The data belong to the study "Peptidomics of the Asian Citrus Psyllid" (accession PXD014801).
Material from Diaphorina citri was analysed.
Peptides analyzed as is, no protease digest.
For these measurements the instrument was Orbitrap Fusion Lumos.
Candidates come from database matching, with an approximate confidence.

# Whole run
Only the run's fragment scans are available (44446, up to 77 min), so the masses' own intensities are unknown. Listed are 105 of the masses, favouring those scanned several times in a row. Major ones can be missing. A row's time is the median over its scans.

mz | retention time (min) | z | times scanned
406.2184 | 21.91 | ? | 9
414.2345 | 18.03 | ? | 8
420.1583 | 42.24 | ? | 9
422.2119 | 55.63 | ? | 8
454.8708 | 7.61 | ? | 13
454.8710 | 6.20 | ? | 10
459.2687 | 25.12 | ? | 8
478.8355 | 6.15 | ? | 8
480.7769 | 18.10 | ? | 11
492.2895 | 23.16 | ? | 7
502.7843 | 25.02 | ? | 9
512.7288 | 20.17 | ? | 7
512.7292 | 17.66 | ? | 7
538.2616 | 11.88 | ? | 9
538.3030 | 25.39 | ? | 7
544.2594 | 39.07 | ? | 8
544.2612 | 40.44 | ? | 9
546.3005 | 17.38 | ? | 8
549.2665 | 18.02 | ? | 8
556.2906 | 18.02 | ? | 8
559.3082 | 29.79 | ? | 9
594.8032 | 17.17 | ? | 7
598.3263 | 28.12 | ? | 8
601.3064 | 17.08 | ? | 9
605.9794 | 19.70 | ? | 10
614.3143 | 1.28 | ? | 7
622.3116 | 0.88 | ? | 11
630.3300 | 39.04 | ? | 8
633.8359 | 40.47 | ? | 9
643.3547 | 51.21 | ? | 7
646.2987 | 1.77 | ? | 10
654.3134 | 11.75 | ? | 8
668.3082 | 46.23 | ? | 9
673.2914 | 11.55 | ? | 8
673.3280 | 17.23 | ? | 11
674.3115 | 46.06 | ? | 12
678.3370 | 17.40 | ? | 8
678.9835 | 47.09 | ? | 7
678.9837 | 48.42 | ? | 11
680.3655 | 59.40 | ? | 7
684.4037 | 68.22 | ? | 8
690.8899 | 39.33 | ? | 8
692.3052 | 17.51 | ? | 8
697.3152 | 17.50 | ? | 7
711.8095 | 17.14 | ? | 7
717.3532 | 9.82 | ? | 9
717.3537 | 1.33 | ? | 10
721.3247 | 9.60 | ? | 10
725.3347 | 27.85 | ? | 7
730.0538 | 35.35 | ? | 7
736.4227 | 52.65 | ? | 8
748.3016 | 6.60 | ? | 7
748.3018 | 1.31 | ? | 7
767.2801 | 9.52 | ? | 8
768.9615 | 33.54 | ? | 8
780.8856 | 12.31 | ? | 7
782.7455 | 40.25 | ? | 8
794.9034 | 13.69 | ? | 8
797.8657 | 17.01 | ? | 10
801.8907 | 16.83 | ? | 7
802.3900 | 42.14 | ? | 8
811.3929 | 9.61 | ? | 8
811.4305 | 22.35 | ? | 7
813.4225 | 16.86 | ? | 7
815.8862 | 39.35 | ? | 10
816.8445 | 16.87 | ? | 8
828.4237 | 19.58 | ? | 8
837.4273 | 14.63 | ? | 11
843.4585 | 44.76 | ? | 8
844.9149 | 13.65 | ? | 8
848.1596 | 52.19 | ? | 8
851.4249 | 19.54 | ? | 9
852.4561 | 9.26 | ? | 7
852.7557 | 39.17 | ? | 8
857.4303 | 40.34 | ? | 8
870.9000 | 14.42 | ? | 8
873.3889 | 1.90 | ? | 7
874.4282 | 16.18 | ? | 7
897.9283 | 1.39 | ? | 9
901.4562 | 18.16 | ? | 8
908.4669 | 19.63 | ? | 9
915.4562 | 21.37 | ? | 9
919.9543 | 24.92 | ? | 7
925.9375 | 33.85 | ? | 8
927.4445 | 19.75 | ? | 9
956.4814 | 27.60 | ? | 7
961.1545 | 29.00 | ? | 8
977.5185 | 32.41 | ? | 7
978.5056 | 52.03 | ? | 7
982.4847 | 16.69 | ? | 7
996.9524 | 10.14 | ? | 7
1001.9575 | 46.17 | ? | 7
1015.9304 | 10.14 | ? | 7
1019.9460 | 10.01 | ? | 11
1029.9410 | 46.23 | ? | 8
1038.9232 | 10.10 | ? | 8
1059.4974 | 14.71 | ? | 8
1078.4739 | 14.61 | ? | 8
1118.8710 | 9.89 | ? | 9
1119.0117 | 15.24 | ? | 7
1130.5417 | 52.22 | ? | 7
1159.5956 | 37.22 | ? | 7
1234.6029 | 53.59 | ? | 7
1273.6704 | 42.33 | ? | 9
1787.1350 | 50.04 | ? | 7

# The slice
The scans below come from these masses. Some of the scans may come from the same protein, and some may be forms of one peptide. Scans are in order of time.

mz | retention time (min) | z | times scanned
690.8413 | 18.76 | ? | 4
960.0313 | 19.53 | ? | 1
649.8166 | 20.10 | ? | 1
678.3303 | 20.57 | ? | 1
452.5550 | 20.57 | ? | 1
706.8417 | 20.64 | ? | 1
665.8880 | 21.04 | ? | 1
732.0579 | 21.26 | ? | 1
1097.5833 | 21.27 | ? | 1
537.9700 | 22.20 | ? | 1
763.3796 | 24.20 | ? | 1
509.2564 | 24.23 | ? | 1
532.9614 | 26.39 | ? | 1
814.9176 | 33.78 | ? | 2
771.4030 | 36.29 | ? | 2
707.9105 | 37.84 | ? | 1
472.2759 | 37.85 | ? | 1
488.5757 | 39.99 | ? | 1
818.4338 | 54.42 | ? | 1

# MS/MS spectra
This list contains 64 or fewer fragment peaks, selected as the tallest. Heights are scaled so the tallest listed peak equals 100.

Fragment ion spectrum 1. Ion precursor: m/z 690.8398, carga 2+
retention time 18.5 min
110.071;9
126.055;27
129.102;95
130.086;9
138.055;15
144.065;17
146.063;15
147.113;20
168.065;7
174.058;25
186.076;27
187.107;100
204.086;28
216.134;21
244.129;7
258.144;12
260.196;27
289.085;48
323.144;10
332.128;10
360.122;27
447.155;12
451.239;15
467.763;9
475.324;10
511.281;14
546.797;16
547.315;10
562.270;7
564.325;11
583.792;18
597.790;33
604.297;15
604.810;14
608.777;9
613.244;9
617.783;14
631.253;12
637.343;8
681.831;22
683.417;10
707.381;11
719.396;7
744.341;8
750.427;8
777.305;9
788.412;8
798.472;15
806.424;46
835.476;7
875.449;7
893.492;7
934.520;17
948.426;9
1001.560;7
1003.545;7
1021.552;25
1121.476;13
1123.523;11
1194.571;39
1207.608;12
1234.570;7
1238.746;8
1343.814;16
Possible identities:
1) [Acetyl]-MDASKSDESKLK 99%
From: Ubiquitin domain-containing protein UBFD1 isoform X1 (LOC103506425, A0A1S3CW76)
Annotated peaks: y1 (147.113) | y2 (260.196) | y4 (475.324) | y6 (719.396) | y7 (806.424) | y8 (934.520) | y8^2 (467.763) | y9 (1021.552) | y9^2 (511.281) | y10^2 (546.797) | y11 (1207.608) | b1 (174.058) | b2 (289.085) | b3 (360.122) | b4 (447.155) | b7 (777.305) | b10 (1121.476) | b11 (1234.570) | b11^2 (617.783) | y1-18 (129.102) | y1-17 (130.086) | y7-18 (788.412) | y9-18 (1003.545) | b11-18^2 (608.777) | a1 (146.063) | a3 (332.128) | prec-18^2 (681.831)

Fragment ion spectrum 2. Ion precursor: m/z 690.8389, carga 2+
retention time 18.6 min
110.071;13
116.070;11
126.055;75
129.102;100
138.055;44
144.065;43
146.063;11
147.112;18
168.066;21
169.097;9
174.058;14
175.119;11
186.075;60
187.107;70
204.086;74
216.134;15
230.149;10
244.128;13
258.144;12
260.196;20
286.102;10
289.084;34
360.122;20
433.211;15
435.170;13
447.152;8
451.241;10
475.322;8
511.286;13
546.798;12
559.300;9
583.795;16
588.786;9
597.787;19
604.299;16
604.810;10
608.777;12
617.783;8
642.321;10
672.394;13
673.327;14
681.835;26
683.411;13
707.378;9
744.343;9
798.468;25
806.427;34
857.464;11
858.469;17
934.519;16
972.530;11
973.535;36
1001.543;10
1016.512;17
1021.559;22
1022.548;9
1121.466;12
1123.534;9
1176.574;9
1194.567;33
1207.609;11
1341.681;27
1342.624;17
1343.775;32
The same precursor as scan 1 and at about the same time. The peaks in common include scan 1's y2, y4, y7, y8, y9, y9^2, y10^2 and y11.
Possible identities:
1) [Acetyl]-MDASKSDESKLK 99%
From: Ubiquitin domain-containing protein UBFD1 isoform X1 (LOC103506425, A0A1S3CW76)
Annotated peaks: y1 (147.112) | y2 (260.196) | y4 (475.322) | y7 (806.427) | y8 (934.519) | y9 (1021.559) | y9^2 (511.286) | y10^2 (546.798) | y11 (1207.609) | b1 (174.058) | b2 (289.084) | b3 (360.122) | b4 (447.152) | b10 (1121.466) | b11^2 (617.783) | y1-18 (129.102) | b11-18^2 (608.777) | a1 (146.063) | prec-18^2 (681.835)

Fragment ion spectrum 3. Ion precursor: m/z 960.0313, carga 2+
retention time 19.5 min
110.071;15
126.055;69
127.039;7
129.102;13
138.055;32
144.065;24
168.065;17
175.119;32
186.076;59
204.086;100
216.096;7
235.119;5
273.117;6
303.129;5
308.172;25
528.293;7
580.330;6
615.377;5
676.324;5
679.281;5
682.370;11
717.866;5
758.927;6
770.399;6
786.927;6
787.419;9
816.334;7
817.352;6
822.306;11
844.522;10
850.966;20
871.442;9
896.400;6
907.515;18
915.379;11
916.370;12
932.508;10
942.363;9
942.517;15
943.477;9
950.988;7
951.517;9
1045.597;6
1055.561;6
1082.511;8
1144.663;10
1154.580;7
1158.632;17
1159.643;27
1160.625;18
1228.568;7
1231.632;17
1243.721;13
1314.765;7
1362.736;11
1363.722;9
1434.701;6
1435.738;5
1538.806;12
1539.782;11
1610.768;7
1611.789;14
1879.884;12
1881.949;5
Possible identities:
1) SQSGKTSKKIVVANSGQLS 90%
From: Peptidyl-prolyl cis-trans isomerase (LOC108252712, A0A1S4EES3)
Annotated peaks: b2 (216.096) | b3 (303.129) | b7 (676.324) | b9 (932.508) | b10 (1045.597) | b11 (1144.663) | b12 (1243.721) | b13 (1314.765) | b16^2 (786.927) | b17^2 (850.966) | b18^2 (907.515) | prec-17^2 (951.517)

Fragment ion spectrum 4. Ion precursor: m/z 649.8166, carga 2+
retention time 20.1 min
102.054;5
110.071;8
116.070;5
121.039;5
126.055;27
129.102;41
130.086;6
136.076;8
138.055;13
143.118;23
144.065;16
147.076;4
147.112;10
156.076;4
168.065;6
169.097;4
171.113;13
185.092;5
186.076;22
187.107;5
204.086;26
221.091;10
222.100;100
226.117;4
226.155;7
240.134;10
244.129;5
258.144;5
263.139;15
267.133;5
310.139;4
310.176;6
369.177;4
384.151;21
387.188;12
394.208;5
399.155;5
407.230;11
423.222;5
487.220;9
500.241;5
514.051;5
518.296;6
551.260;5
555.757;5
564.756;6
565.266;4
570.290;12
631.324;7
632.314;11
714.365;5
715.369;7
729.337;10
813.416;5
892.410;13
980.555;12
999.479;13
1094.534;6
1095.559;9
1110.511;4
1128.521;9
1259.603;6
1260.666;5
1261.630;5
Possible identities:
1) GLEGEKDYPYK 99%
From: Cysteine proteinase CG12163 (LOC103509189, A0A1S4EBS6)
Annotated peaks: y1 (147.112) | y2 (310.176) | y3 (407.230) | y4 (570.290) | y6 (813.416) | y8 (999.479) | y8^2 (500.241) | y9 (1128.521) | y9^2 (564.756) | b2 (171.113) | b7 (729.337) | b8 (892.410) | y1-18 (129.102) | y1-17 (130.086) | y9-18 (1110.511) | y9-18^2 (555.757) | a2 (143.118) | imm. E (102.054) | imm. Y (136.076)

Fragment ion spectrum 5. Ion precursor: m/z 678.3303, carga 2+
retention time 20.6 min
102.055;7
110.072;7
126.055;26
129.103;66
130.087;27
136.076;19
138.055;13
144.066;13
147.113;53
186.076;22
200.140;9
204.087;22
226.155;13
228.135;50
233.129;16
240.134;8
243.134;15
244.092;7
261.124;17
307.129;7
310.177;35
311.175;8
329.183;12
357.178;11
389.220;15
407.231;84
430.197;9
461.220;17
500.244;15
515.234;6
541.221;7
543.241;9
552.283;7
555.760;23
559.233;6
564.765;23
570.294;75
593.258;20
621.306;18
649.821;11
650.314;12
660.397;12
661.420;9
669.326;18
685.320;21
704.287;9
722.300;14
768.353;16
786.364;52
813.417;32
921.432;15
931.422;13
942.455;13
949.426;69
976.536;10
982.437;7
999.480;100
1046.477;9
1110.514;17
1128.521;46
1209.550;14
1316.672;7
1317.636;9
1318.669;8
Relative to scan 4, this peptide measures about 57.03 Da heavier. Recurring here: scan 4's y2, y3, y4, y6, y8, y8^2, y9 and y9^2. Moved by the same mass: scan 4's b2 to 228.135 (b3 here), b7 to 786.364 (b8 here), b8 to 949.426 (b9 here).
Possible identities:
1) GGLEGEKDYPYK 99%
From: Cysteine proteinase CG12163 (LOC103509189, A0A1S4EBS6)
Annotated peaks: y1 (147.113) | y2 (310.177) | y3 (407.231) | y4 (570.294) | y5 (685.320) | y6 (813.417) | y7 (942.455) | y8 (999.480) | y8^2 (500.244) | y9 (1128.521) | y9^2 (564.765) | y10^2 (621.306) | y11^2 (649.821) | b3 (228.135) | b4 (357.178) | b6 (543.241) | b8 (786.364) | b9 (949.426) | b10 (1046.477) | b11 (1209.550) | y1-18 (129.103) | y1-17 (130.087) | y3-18 (389.220) | y4-18 (552.283) | y9-18 (1110.514) | y9-18^2 (555.760) | b8-18 (768.353) | b9-18 (931.422) | b10-17^2 (515.234) | a3 (200.140) | a4 (329.183) | a9 (921.432) | prec-18^2 (669.326) | int YP-28 (233.129) | int LE (243.134) | int YP (261.124) | int GEKD (430.197) | imm. E (102.055) | imm. Y (136.076)

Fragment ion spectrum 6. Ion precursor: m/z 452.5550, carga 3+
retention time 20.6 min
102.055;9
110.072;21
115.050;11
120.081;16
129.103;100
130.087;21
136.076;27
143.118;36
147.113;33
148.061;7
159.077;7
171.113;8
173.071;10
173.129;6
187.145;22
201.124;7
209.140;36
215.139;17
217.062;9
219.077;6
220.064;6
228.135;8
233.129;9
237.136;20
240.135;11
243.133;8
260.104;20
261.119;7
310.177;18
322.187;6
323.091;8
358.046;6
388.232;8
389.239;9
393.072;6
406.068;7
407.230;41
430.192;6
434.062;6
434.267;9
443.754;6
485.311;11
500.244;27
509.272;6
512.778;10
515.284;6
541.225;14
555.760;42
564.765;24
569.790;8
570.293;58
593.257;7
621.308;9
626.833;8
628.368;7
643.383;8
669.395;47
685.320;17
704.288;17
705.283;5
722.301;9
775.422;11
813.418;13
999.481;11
Same neutral mass as scan 5, at another charge and at about the same time. Recurring here: that scan's y3, y4, y5, y6, y8, y8^2, y9^2 and y10^2.
Possible identities:
1) GGLEGEKDYPYK 99%
From: Cysteine proteinase CG12163 (LOC103509189, A0A1S4EBS6)
Annotated peaks: y1 (147.113) | y2 (310.177) | y3 (407.230) | y4 (570.293) | y5 (685.320) | y6 (813.418) | y8 (999.481) | y8^2 (500.244) | y9^2 (564.765) | y10^2 (621.308) | b2 (115.050) | b3 (228.135) | y1-18 (129.103) | y1-17 (130.087) | y9-18^2 (555.760) | int GEKD (430.192) | imm. E (102.055) | imm. Y (136.076)

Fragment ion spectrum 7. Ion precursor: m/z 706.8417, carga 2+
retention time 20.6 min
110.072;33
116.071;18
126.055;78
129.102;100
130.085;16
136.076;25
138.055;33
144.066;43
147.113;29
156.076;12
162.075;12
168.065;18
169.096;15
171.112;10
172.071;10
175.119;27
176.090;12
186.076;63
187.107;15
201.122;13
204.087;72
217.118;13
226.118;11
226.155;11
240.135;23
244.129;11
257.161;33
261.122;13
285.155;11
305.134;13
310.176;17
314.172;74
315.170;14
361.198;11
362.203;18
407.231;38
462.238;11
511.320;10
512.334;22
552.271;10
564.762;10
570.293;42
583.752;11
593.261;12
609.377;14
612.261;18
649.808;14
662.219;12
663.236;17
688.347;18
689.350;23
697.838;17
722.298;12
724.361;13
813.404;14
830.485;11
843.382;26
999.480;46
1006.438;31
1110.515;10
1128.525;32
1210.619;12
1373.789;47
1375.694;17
Compared with scan 5, this peptide measures about 57.02 Da heavier. Recurring here: scan 5's y2, y3, y4, y6, y8, y9, y9^2 and y11^2. Moved by the same mass: scan 5's b3 to 285.155 (b4 here), b8 to 843.382 (b9 here), b9 to 1006.438 (b10 here).
Possible identities:
1) GGGLEGEKDYPYK 99%
From: Cysteine proteinase CG12163 (LOC103509189, A0A1S4EBS6)
Annotated peaks: y1 (147.113) | y2 (310.176) | y3 (407.231) | y4 (570.293) | y6 (813.404) | y8 (999.480) | y9 (1128.525) | y9^2 (564.762) | y11^2 (649.808) | b3 (172.071) | b4 (285.155) | b9 (843.382) | b10 (1006.438) | y1-18 (129.102) | y1-17 (130.085) | y9-18 (1110.515) | a4 (257.161) | prec-18^2 (697.838) | imm. Y (136.076)

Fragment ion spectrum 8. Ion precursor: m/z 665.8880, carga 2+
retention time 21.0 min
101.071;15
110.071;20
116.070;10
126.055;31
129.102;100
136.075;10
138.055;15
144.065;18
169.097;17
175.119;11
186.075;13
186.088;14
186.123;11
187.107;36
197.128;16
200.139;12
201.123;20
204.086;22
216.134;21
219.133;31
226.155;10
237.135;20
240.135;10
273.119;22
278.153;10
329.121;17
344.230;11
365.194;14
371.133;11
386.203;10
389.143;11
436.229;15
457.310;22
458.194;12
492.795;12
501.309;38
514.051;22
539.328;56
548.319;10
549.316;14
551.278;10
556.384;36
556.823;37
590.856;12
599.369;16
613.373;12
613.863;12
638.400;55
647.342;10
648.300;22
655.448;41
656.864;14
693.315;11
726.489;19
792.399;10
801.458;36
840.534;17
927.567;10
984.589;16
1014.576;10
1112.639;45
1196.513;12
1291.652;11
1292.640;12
Relative to scan 3, this peptide measures about 588.29 Da lighter. Shifted by that mass: scan 3's b9 to 344.230 (b3 here), b10 to 457.310 (b4 here), b11 to 556.384 (b5 here), b12 to 655.448 (b6 here), b13 to 726.489 (b7 here).
Possible identities:
1) SKKIVVANSGQLS 99%
From: Peptidyl-prolyl cis-trans isomerase (LOC108252712, A0A1S4EES3)
Annotated peaks: y2 (219.133) | b2 (216.134) | b3 (344.230) | b4 (457.310) | b5 (556.384) | b6 (655.448) | b7 (726.489) | b8 (840.534) | b9 (927.567) | b10 (984.589) | b10^2 (492.795) | b11 (1112.639) | b11^2 (556.823) | b12^2 (613.373) | y2-18 (201.123) | y4-18 (386.203) | y11-18^2 (549.316) | y12-17^2 (613.863) | b11-17^2 (548.319) | int ANS (273.119) | imm. Q (101.071)

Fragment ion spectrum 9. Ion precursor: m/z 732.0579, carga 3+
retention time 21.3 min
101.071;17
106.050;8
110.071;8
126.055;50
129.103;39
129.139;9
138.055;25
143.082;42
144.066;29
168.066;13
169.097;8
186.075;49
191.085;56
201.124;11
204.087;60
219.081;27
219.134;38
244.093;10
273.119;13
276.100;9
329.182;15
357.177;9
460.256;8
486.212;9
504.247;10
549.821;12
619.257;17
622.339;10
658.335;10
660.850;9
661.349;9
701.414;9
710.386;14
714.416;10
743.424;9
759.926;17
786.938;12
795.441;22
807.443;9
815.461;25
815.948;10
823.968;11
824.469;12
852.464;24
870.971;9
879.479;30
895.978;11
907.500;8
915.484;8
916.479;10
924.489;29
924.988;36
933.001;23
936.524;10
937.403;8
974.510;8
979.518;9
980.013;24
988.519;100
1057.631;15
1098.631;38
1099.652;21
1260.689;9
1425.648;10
Compared with scan 8, the neutral mass is about 863.39 Da heavier. Recurring here: that scan's y2. Moved by the same mass, divided by the ion's charge: that scan's b10^2 to 924.489 (b19^2 here), b11^2 to 988.519 (b20^2 here).
Possible identities:
1) SMGSQSGKTSKKIVVANSGQLS 99%
From: Peptidyl-prolyl cis-trans isomerase (LOC108252712, A0A1S4EES3)
Annotated peaks: y1 (106.050) | y2 (219.134) | b2 (219.081) | b3 (276.100) | b13^2 (660.850) | b14^2 (710.386) | b15^2 (759.926) | b16^2 (795.441) | b17^2 (852.464) | b18^2 (895.978) | b19^2 (924.489) | b20^2 (988.519) | y2-18 (201.124) | y3-18 (329.182) | y11-17 (1098.631) | b19-18^2 (915.484) | b20-18^2 (979.518) | b20-17^2 (980.013) | a2 (191.085) | int GSQ (273.119) | imm. Q (101.071) | b13^2 isotope (661.349) | b19^2 isotope (924.988)

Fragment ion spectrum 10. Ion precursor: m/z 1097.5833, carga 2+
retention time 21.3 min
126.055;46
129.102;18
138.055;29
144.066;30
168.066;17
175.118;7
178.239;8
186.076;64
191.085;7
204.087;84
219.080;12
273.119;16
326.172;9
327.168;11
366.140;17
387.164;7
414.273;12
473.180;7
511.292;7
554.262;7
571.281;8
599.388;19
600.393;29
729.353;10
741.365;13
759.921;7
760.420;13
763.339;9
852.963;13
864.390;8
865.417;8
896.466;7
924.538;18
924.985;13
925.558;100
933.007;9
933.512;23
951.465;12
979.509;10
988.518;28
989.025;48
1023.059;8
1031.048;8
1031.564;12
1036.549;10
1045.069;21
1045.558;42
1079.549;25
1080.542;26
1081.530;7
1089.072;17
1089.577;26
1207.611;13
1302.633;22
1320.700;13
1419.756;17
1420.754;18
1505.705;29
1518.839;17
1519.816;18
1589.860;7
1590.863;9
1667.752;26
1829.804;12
Same neutral mass as scan 9, at another charge and at about the same time. Shared peaks include scan 9's b2, b15^2 and b20^2.
Possible identities:
1) SMGSQSGKTSKKIVVANSGQLS 90%
From: Peptidyl-prolyl cis-trans isomerase (LOC108252712, A0A1S4EES3)
Annotated peaks: b2 (219.080) | b8 (763.339) | b9 (864.390) | b12 (1207.611) | b13 (1320.700) | b14 (1419.756) | b15 (1518.839) | b15^2 (759.921) | b16 (1589.860) | b20^2 (988.518) | b21^2 (1045.069) | y21-17^2 (1045.558) | b5-18 (473.180) | b20-18^2 (979.509) | b21-17^2 (1036.549) | a2 (191.085) | prec-17^2 (1089.072) | b20^2 isotope (989.025) | prec-17^2 isotope (1089.577) | b14 isotope (1420.754) | b16 isotope (1590.863)

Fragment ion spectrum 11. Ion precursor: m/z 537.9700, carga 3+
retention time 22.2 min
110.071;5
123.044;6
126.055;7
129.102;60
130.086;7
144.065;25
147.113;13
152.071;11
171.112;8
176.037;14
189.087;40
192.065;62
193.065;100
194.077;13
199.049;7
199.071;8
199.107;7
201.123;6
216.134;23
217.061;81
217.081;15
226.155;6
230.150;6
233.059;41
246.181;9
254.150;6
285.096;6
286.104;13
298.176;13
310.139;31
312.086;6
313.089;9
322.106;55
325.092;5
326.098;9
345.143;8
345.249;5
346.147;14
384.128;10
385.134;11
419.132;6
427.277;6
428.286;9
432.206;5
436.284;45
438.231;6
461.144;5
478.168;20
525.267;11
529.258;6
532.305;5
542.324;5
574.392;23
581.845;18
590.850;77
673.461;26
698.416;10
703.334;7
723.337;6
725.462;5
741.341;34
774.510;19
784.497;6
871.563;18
Possible identities:
1) DTSKPPDPTVTKVVK 99%
From: non-specific serine/threonine protein kinase (LOC103522428, A0A3Q0JBI3)
Annotated peaks: y1 (147.113) | y2 (246.181) | y3 (345.249) | y5 (574.392) | y6 (673.461) | y7 (774.510) | y8 (871.563) | y8^2 (436.284) | y10^2 (542.324) | y11^2 (590.850) | y13^2 (698.416) | b2 (217.081) | b4 (432.206) | b5 (529.258) | b7 (741.341) | y1-18 (129.102) | y1-17 (130.086) | y8-18^2 (427.277) | y11-18^2 (581.845) | b2-18 (199.071) | b3-18 (286.104) | b7-18 (723.337) | a2 (189.087) | int PTV (298.176) | int PPD (310.139) | int VTKV (428.286) | int KPPD (438.231)

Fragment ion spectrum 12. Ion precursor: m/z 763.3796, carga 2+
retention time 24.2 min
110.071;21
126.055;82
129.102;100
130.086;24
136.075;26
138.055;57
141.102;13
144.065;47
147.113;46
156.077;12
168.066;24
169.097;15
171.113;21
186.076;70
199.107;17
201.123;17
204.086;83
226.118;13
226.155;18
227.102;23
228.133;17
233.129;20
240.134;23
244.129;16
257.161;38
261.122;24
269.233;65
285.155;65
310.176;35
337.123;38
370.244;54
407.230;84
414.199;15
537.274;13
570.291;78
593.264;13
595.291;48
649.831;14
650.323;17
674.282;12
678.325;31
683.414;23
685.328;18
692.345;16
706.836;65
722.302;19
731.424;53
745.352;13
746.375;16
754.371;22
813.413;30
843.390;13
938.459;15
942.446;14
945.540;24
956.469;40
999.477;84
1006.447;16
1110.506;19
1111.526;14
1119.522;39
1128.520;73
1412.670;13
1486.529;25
Compared with scan 7, this peptide measures about 113.08 Da heavier. The peaks in common include that scan's y1, y2, y3, y4, y6, y8 and y9. Moved by the same mass: scan 7's b3 to 285.155 (b4 here), b9 to 956.469 (b10 here), b10 to 1119.522 (b11 here).
Possible identities:
1) LGGGLEGEKDYPYK 99%
From: Cysteine proteinase CG12163 (LOC103509189, A0A1S4EBS6)
Annotated peaks: y1 (147.113) | y2 (310.176) | y3 (407.230) | y4 (570.291) | y6 (813.413) | y7 (942.446) | y8 (999.477) | y9 (1128.520) | y12^2 (678.325) | y13 (1412.670) | y13^2 (706.836) | b2 (171.113) | b3 (228.133) | b4 (285.155) | b10 (956.469) | b11 (1119.522) | y1-18 (129.102) | y1-17 (130.086) | y9-18 (1110.506) | b10-18 (938.459) | a4 (257.161) | prec-18^2 (754.371) | int YP-28 (233.129) | int KD (244.129) | int YP (261.122) | imm. Y (136.075)

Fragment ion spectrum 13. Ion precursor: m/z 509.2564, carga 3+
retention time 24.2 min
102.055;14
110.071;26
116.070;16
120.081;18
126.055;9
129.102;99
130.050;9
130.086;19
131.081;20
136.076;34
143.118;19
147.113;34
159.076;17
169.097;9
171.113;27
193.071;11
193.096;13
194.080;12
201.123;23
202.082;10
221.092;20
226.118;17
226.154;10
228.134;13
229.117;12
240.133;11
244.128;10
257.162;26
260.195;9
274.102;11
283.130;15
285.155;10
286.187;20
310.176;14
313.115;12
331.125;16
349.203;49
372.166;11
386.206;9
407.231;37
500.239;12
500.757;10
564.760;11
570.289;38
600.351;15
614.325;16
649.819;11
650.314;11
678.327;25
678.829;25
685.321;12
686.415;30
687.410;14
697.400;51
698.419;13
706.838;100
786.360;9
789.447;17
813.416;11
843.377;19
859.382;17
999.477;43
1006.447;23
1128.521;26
Same neutral mass as scan 12, at another charge and at about the same time. Shared peaks include scan 12's y2, y3, y4, y6, y8, y9, y12^2 and y13^2.
Possible identities:
1) LGGGLEGEKDYPYK 99%
From: Cysteine proteinase CG12163 (LOC103509189, A0A1S4EBS6)
Annotated peaks: y1 (147.113) | y2 (310.176) | y3 (407.231) | y4 (570.289) | y5 (685.321) | y6 (813.416) | y8 (999.477) | y8^2 (500.239) | y9 (1128.521) | y9^2 (564.760) | y11^2 (649.819) | y12^2 (678.327) | y13^2 (706.838) | b2 (171.113) | b3 (228.134) | b4 (285.155) | y1-18 (129.102) | y1-17 (130.086) | a2 (143.118) | a4 (257.162) | imm. E (102.055) | imm. Y (136.076) | y11^2 isotope (650.314) | y12^2 isotope (678.829)

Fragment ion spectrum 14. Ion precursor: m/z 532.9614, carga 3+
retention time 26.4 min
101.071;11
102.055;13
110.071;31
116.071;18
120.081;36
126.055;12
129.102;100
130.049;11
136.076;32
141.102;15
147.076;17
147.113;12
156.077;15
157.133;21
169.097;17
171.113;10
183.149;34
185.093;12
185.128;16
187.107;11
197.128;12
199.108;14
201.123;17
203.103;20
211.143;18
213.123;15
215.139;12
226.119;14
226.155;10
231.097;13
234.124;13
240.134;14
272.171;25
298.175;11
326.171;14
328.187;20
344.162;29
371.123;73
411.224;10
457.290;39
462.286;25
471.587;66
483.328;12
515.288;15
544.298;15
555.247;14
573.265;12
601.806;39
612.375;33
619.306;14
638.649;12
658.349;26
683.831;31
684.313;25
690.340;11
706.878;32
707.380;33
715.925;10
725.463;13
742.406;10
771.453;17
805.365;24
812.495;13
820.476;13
Possible identities:
1) IAPLDTNTSNIGKPR 99%
From: non-specific serine/threonine protein kinase (LOC103522428, A0A3Q0JBI3)
Annotated peaks: y2 (272.171) | y4 (457.290) | y7 (771.453) | y10^2 (544.298) | y11^2 (601.806) | y12^2 (658.349) | y13^2 (706.878) | y13^3 (471.587) | y14^2 (742.406) | b2 (185.128) | b7-18 (707.380) | a2 (157.133) | int PLD (326.171)

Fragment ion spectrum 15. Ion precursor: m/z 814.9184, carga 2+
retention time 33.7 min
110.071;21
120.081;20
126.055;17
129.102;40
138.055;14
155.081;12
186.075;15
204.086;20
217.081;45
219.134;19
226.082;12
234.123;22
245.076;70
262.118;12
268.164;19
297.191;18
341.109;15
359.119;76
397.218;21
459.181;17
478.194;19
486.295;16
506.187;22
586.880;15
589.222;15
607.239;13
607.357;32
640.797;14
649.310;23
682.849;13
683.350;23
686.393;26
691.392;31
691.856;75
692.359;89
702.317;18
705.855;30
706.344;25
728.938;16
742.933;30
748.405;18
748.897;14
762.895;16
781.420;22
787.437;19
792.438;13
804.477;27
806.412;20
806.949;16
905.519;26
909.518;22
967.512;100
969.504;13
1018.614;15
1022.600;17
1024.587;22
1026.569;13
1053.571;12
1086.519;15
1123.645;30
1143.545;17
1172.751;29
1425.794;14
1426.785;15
Possible identities:
1) DENFTLKHTGPGILS 99%
From: Peptidyl-prolyl cis-trans isomerase (LOC108252712, A0A1S4EES3)
Annotated peaks: y2 (219.134) | y5 (486.295) | y8 (781.420) | y9 (909.518) | y10 (1022.600) | y11 (1123.645) | b2 (245.076) | b3 (359.119) | b4 (506.187) | b5 (607.239) | b9 (1086.519) | b10 (1143.545) | b12^2 (649.310) | b13^2 (705.855) | y14-18^2 (748.405) | y14-17^2 (748.897) | b3-18 (341.109) | b5-18 (589.222) | b6-18 (702.317) | b12-17^2 (640.797) | a2 (217.081) | a4 (478.194) | prec-17^2 (806.412) | int PGI (268.164) | imm. H (110.071) | imm. F (120.081)

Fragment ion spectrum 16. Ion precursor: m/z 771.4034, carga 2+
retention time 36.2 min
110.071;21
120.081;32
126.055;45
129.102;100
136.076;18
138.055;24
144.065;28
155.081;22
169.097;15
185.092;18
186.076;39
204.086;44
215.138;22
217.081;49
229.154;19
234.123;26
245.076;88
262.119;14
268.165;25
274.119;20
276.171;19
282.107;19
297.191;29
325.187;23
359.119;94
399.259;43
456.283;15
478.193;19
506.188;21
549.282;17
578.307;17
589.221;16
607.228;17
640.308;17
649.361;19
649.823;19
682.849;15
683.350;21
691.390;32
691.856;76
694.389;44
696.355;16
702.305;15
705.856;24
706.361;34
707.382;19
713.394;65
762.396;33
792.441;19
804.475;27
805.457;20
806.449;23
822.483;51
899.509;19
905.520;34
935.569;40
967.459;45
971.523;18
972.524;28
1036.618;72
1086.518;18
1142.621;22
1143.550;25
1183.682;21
Relative to scan 15, this peptide measures about 87.03 Da lighter. The peaks in common include scan 15's b2, b3, b4, b5, b9, b10 and b13^2. Moved by the same mass: that scan's y5 to 399.259 (y4 here), y8 to 694.389 (y7 here), y9 to 822.483 (y8 here), y10 to 935.569 (y9 here), y11 to 1036.618 (y10 here).
Possible identities:
1) DENFTLKHTGPGIL 99%
From: Peptidyl-prolyl cis-trans isomerase (LOC108252712, A0A1S4EES3)
Annotated peaks: y4 (399.259) | y5 (456.283) | y7 (694.389) | y8 (822.483) | y9 (935.569) | y10 (1036.618) | y11 (1183.682) | y12^2 (649.361) | b2 (245.076) | b3 (359.119) | b4 (506.188) | b5 (607.228) | b9 (1086.518) | b10 (1143.550) | b13^2 (705.856) | y8-18 (804.475) | y8-17 (805.457) | b5-18 (589.221) | b6-18 (702.305) | b8-18 (967.459) | b12-18^2 (640.308) | a2 (217.081) | a4 (478.193) | prec-18^2 (762.396) | int GP (155.081) | int TL (215.138) | int NF-28 (234.123) | int NF (262.119) | int PGI (268.165) | int GPGI (325.187) | imm. H (110.071) | imm. F (120.081) | b13^2 isotope (706.361)

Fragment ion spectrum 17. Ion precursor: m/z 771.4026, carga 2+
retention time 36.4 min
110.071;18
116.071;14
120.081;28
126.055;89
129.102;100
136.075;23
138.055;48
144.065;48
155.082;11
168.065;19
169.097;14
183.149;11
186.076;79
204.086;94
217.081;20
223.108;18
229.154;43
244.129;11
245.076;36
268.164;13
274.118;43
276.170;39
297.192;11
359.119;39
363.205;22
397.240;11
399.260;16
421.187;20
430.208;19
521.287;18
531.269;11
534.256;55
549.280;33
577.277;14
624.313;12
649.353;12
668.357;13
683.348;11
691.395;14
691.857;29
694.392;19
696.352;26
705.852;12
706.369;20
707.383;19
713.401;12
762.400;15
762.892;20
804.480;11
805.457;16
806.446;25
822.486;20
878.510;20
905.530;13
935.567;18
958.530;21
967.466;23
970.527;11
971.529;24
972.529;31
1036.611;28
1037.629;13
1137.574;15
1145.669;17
Same precursor as scan 16 and at about the same time. Shared peaks include that scan's b2, b3, b13^2, y4, y7, y8, y9 and y10.
Possible identities:
1) DENFTLKHTGPGIL 99%
From: Peptidyl-prolyl cis-trans isomerase (LOC108252712, A0A1S4EES3)
Annotated peaks: y4 (399.260) | y7 (694.392) | y8 (822.486) | y9 (935.567) | y10 (1036.611) | b2 (245.076) | b3 (359.119) | b13^2 (705.852) | y8-18 (804.480) | y8-17 (805.457) | b8-18 (967.466) | a2 (217.081) | prec-18^2 (762.400) | prec-17^2 (762.892) | int PGI (268.164) | imm. H (110.071) | imm. F (120.081)

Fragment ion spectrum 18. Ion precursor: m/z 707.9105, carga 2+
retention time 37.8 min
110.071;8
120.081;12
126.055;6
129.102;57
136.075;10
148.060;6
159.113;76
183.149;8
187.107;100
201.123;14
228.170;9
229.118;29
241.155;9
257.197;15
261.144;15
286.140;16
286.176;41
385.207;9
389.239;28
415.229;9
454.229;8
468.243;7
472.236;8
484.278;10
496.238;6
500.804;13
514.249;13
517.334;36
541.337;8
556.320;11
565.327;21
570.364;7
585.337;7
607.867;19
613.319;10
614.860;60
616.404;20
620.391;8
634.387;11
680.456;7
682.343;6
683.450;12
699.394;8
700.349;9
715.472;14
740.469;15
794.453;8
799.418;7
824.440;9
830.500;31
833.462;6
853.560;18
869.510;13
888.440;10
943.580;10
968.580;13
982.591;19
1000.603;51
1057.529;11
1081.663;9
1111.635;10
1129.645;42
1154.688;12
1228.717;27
Possible identities:
1) SVVEGLDVVKKLE 99%
From: Peptidyl-prolyl cis-trans isomerase (LOC108252712, A0A1S4EES3)
Annotated peaks: y1 (148.060) | y2 (261.144) | y3 (389.239) | y4 (517.334) | y5 (616.404) | y6 (715.472) | y7 (830.500) | y8 (943.580) | y9 (1000.603) | y9^2 (500.804) | y10 (1129.645) | y10^2 (565.327) | y11 (1228.717) | y11^2 (614.860) | b2 (187.107) | b3 (286.176) | b5 (472.236) | b7 (700.349) | b8 (799.418) | b11 (1154.688) | b12^2 (634.387) | y9-18 (982.591) | y10-18 (1111.635) | y10-18^2 (556.320) | b5-18 (454.229) | b7-18 (682.343) | a2 (159.113) | prec-17^2 (699.394) | int VE-28 (201.123) | int VK (228.170) | int VE (229.118) | int KK (257.197) | int VEG (286.140) | int VVEG (385.207)

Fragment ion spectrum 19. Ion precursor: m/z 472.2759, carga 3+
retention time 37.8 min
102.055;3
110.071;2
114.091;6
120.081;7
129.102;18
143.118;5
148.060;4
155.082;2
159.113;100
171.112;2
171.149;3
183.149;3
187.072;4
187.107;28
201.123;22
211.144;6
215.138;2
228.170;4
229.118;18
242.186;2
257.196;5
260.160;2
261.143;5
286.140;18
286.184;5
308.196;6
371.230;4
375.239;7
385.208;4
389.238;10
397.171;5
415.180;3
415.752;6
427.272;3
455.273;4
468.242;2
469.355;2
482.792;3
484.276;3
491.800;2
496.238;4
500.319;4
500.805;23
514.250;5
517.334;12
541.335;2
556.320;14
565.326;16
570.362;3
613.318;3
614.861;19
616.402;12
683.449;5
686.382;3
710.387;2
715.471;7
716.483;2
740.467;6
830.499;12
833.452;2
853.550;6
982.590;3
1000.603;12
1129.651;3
Same neutral mass as scan 18, at another charge and at about the same time. Shared peaks include scan 18's y5, y6, y7, y9, y9^2, y10, y10^2 and y11^2.
Possible identities:
1) SVVEGLDVVKKLE 99%
From: Peptidyl-prolyl cis-trans isomerase (LOC108252712, A0A1S4EES3)
Annotated peaks: y1 (148.060) | y2 (261.143) | y3 (389.238) | y4 (517.334) | y5 (616.402) | y6 (715.471) | y7 (830.499) | y7^2 (415.752) | y9 (1000.603) | y9^2 (500.805) | y10 (1129.651) | y10^2 (565.326) | y11^2 (614.861) | b2 (187.107) | y3-18 (371.230) | y9-18 (982.590) | y9-18^2 (491.800) | y10-18^2 (556.320) | a2 (159.113) | int GL-28 (143.118) | int GL (171.112) | int EG (187.072) | int VE-28 (201.123) | int VK (228.170) | int VE (229.118) | int KL (242.186) | int KK (257.196) | int VEG (286.140) | int VVEG (385.208) | int EGLD (415.180) | imm. E (102.055)

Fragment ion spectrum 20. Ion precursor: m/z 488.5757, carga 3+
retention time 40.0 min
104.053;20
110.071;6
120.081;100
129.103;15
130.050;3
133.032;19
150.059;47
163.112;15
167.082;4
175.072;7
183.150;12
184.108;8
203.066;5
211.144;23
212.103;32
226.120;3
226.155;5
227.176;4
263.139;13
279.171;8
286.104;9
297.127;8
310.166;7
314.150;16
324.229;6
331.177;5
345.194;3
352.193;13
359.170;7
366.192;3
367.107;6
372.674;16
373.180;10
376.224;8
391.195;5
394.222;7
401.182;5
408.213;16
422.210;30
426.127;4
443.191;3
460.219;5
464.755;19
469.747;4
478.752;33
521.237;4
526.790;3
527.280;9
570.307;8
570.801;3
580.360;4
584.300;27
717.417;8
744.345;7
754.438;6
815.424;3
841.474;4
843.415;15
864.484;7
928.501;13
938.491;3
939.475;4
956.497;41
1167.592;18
Possible identities:
1) DSTFHRVIPNFM 99%
From: Peptidyl-prolyl cis-trans isomerase (LOC108252712, A0A1S4EES3)
Annotated peaks: y1 (150.059) | y2 (297.127) | b2 (203.066) | b6 (744.345) | b6^2 (372.674) | b7 (843.415) | b7^2 (422.210) | b8 (956.497) | b8^2 (478.752) | b9^2 (527.280) | b10 (1167.592) | b10^2 (584.300) | b3-18 (286.104) | b8-18 (938.491) | b8-17 (939.475) | b8-18^2 (469.747) | a2 (175.072) | a8 (928.501) | int IP-28 (183.150) | int PN-28 (184.108) | int IP (211.144) | int PN (212.103) | int PNF (359.170) | imm. M (104.053) | imm. H (110.071) | imm. F (120.081)

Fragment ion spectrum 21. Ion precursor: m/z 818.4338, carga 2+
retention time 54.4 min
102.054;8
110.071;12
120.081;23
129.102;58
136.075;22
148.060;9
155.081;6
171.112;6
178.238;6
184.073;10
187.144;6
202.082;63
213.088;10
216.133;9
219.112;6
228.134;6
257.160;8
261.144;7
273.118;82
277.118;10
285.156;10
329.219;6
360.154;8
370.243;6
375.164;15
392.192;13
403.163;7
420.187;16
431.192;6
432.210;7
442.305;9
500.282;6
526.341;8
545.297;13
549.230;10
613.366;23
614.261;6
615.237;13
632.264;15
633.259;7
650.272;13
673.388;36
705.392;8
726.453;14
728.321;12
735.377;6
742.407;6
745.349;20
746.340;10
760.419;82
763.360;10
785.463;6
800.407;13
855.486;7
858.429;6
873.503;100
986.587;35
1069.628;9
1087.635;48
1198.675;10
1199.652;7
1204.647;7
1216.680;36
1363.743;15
Possible identities:
1) SNAFETIISKLGGGLE 99%
From: Cysteine proteinase CG12163 (LOC103509189, A0A1S4EBS6)
Annotated peaks: y1 (148.060) | y2 (261.144) | y5 (432.210) | y6 (545.297) | y7 (673.388) | y8 (760.419) | y9 (873.503) | y10 (986.587) | y11 (1087.635) | y12 (1216.680) | y13 (1363.743) | b2 (202.082) | b3 (273.118) | b4 (420.187) | b5 (549.230) | b6 (650.272) | b7 (763.360) | b11 (1204.647) | y8-18 (742.407) | y9-18 (855.486) | y11-18 (1069.628) | y12-18 (1198.675) | y12-17 (1199.652) | b2-18 (184.073) | b4-17 (403.163) | b6-18 (632.264) | b7-18 (745.349) | b7-17 (746.340) | b8-18 (858.429) | a4 (392.192) | int LG (171.112) | int SK (216.133) | int AF (219.112) | int LGG (228.134) | int FE (277.118) | int LGGG (285.156) | int ISK (329.219) | int IISK (442.305) | imm. E (102.054) | imm. F (120.081)

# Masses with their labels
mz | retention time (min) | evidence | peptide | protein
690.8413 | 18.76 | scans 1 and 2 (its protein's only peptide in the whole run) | [Acetyl]-MDASKSDESKLK | Ubiquitin domain-containing protein UBFD1 isoform X1 (A0A1S3CW76) (rests on one peptide)
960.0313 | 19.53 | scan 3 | SQSGKTSKKIVVANSGQLS | Peptidyl-prolyl cis-trans isomerase (A0A1S4EES3)
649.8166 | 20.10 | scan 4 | GLEGEKDYPYK | Cysteine proteinase CG12163 (A0A1S4EBS6)
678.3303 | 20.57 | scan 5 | GGLEGEKDYPYK | Cysteine proteinase CG12163 (A0A1S4EBS6)
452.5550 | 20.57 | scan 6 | GGLEGEKDYPYK | Cysteine proteinase CG12163 (A0A1S4EBS6)
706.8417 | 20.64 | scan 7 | GGGLEGEKDYPYK | Cysteine proteinase CG12163 (A0A1S4EBS6)
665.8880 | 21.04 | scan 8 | SKKIVVANSGQLS | Peptidyl-prolyl cis-trans isomerase (A0A1S4EES3)
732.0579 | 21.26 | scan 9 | SMGSQSGKTSKKIVVANSGQLS | Peptidyl-prolyl cis-trans isomerase (A0A1S4EES3)
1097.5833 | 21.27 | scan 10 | SMGSQSGKTSKKIVVANSGQLS | Peptidyl-prolyl cis-trans isomerase (A0A1S4EES3)
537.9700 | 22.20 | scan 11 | DTSKPPDPTVTKVVK | non-specific serine/threonine protein kinase (A0A3Q0JBI3)
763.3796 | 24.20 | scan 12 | LGGGLEGEKDYPYK | Cysteine proteinase CG12163 (A0A1S4EBS6)
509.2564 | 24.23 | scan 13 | LGGGLEGEKDYPYK | Cysteine proteinase CG12163 (A0A1S4EBS6)
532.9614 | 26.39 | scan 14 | IAPLDTNTSNIGKPR | non-specific serine/threonine protein kinase (A0A3Q0JBI3)
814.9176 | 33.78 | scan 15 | DENFTLKHTGPGILS | Peptidyl-prolyl cis-trans isomerase (A0A1S4EES3)
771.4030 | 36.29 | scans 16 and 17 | DENFTLKHTGPGIL | Peptidyl-prolyl cis-trans isomerase (A0A1S4EES3)
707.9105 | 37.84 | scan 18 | SVVEGLDVVKKLE | Peptidyl-prolyl cis-trans isomerase (A0A1S4EES3)
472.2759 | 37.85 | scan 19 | SVVEGLDVVKKLE | Peptidyl-prolyl cis-trans isomerase (A0A1S4EES3)
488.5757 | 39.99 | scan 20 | DSTFHRVIPNFM | Peptidyl-prolyl cis-trans isomerase (A0A1S4EES3)
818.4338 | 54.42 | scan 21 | SNAFETIISKLGGGLE | Cysteine proteinase CG12163 (A0A1S4EBS6)

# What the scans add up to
- Scans 3, 8, 9, 10, 15, 16, 17, 18, 19 and 20: 7 peptides of Peptidyl-prolyl cis-trans isomerase (LOC108252712, A0A1S4EES3). These scans cover residues 34-45, 69-83 and 115-149 of its 149 residues.
- Scans 4, 5, 6, 7, 12, 13 and 21: 5 peptides of Cysteine proteinase CG12163 (LOC103509189, A0A1S4EBS6). These scans cover residues 111-134 of its 265 residues.
- Scans 11 and 14: 2 peptides of non-specific serine/threonine protein kinase (LOC103522428, A0A3Q0JBI3). These scans cover residues 372-386 and 1153-1167 of its 1499 residues.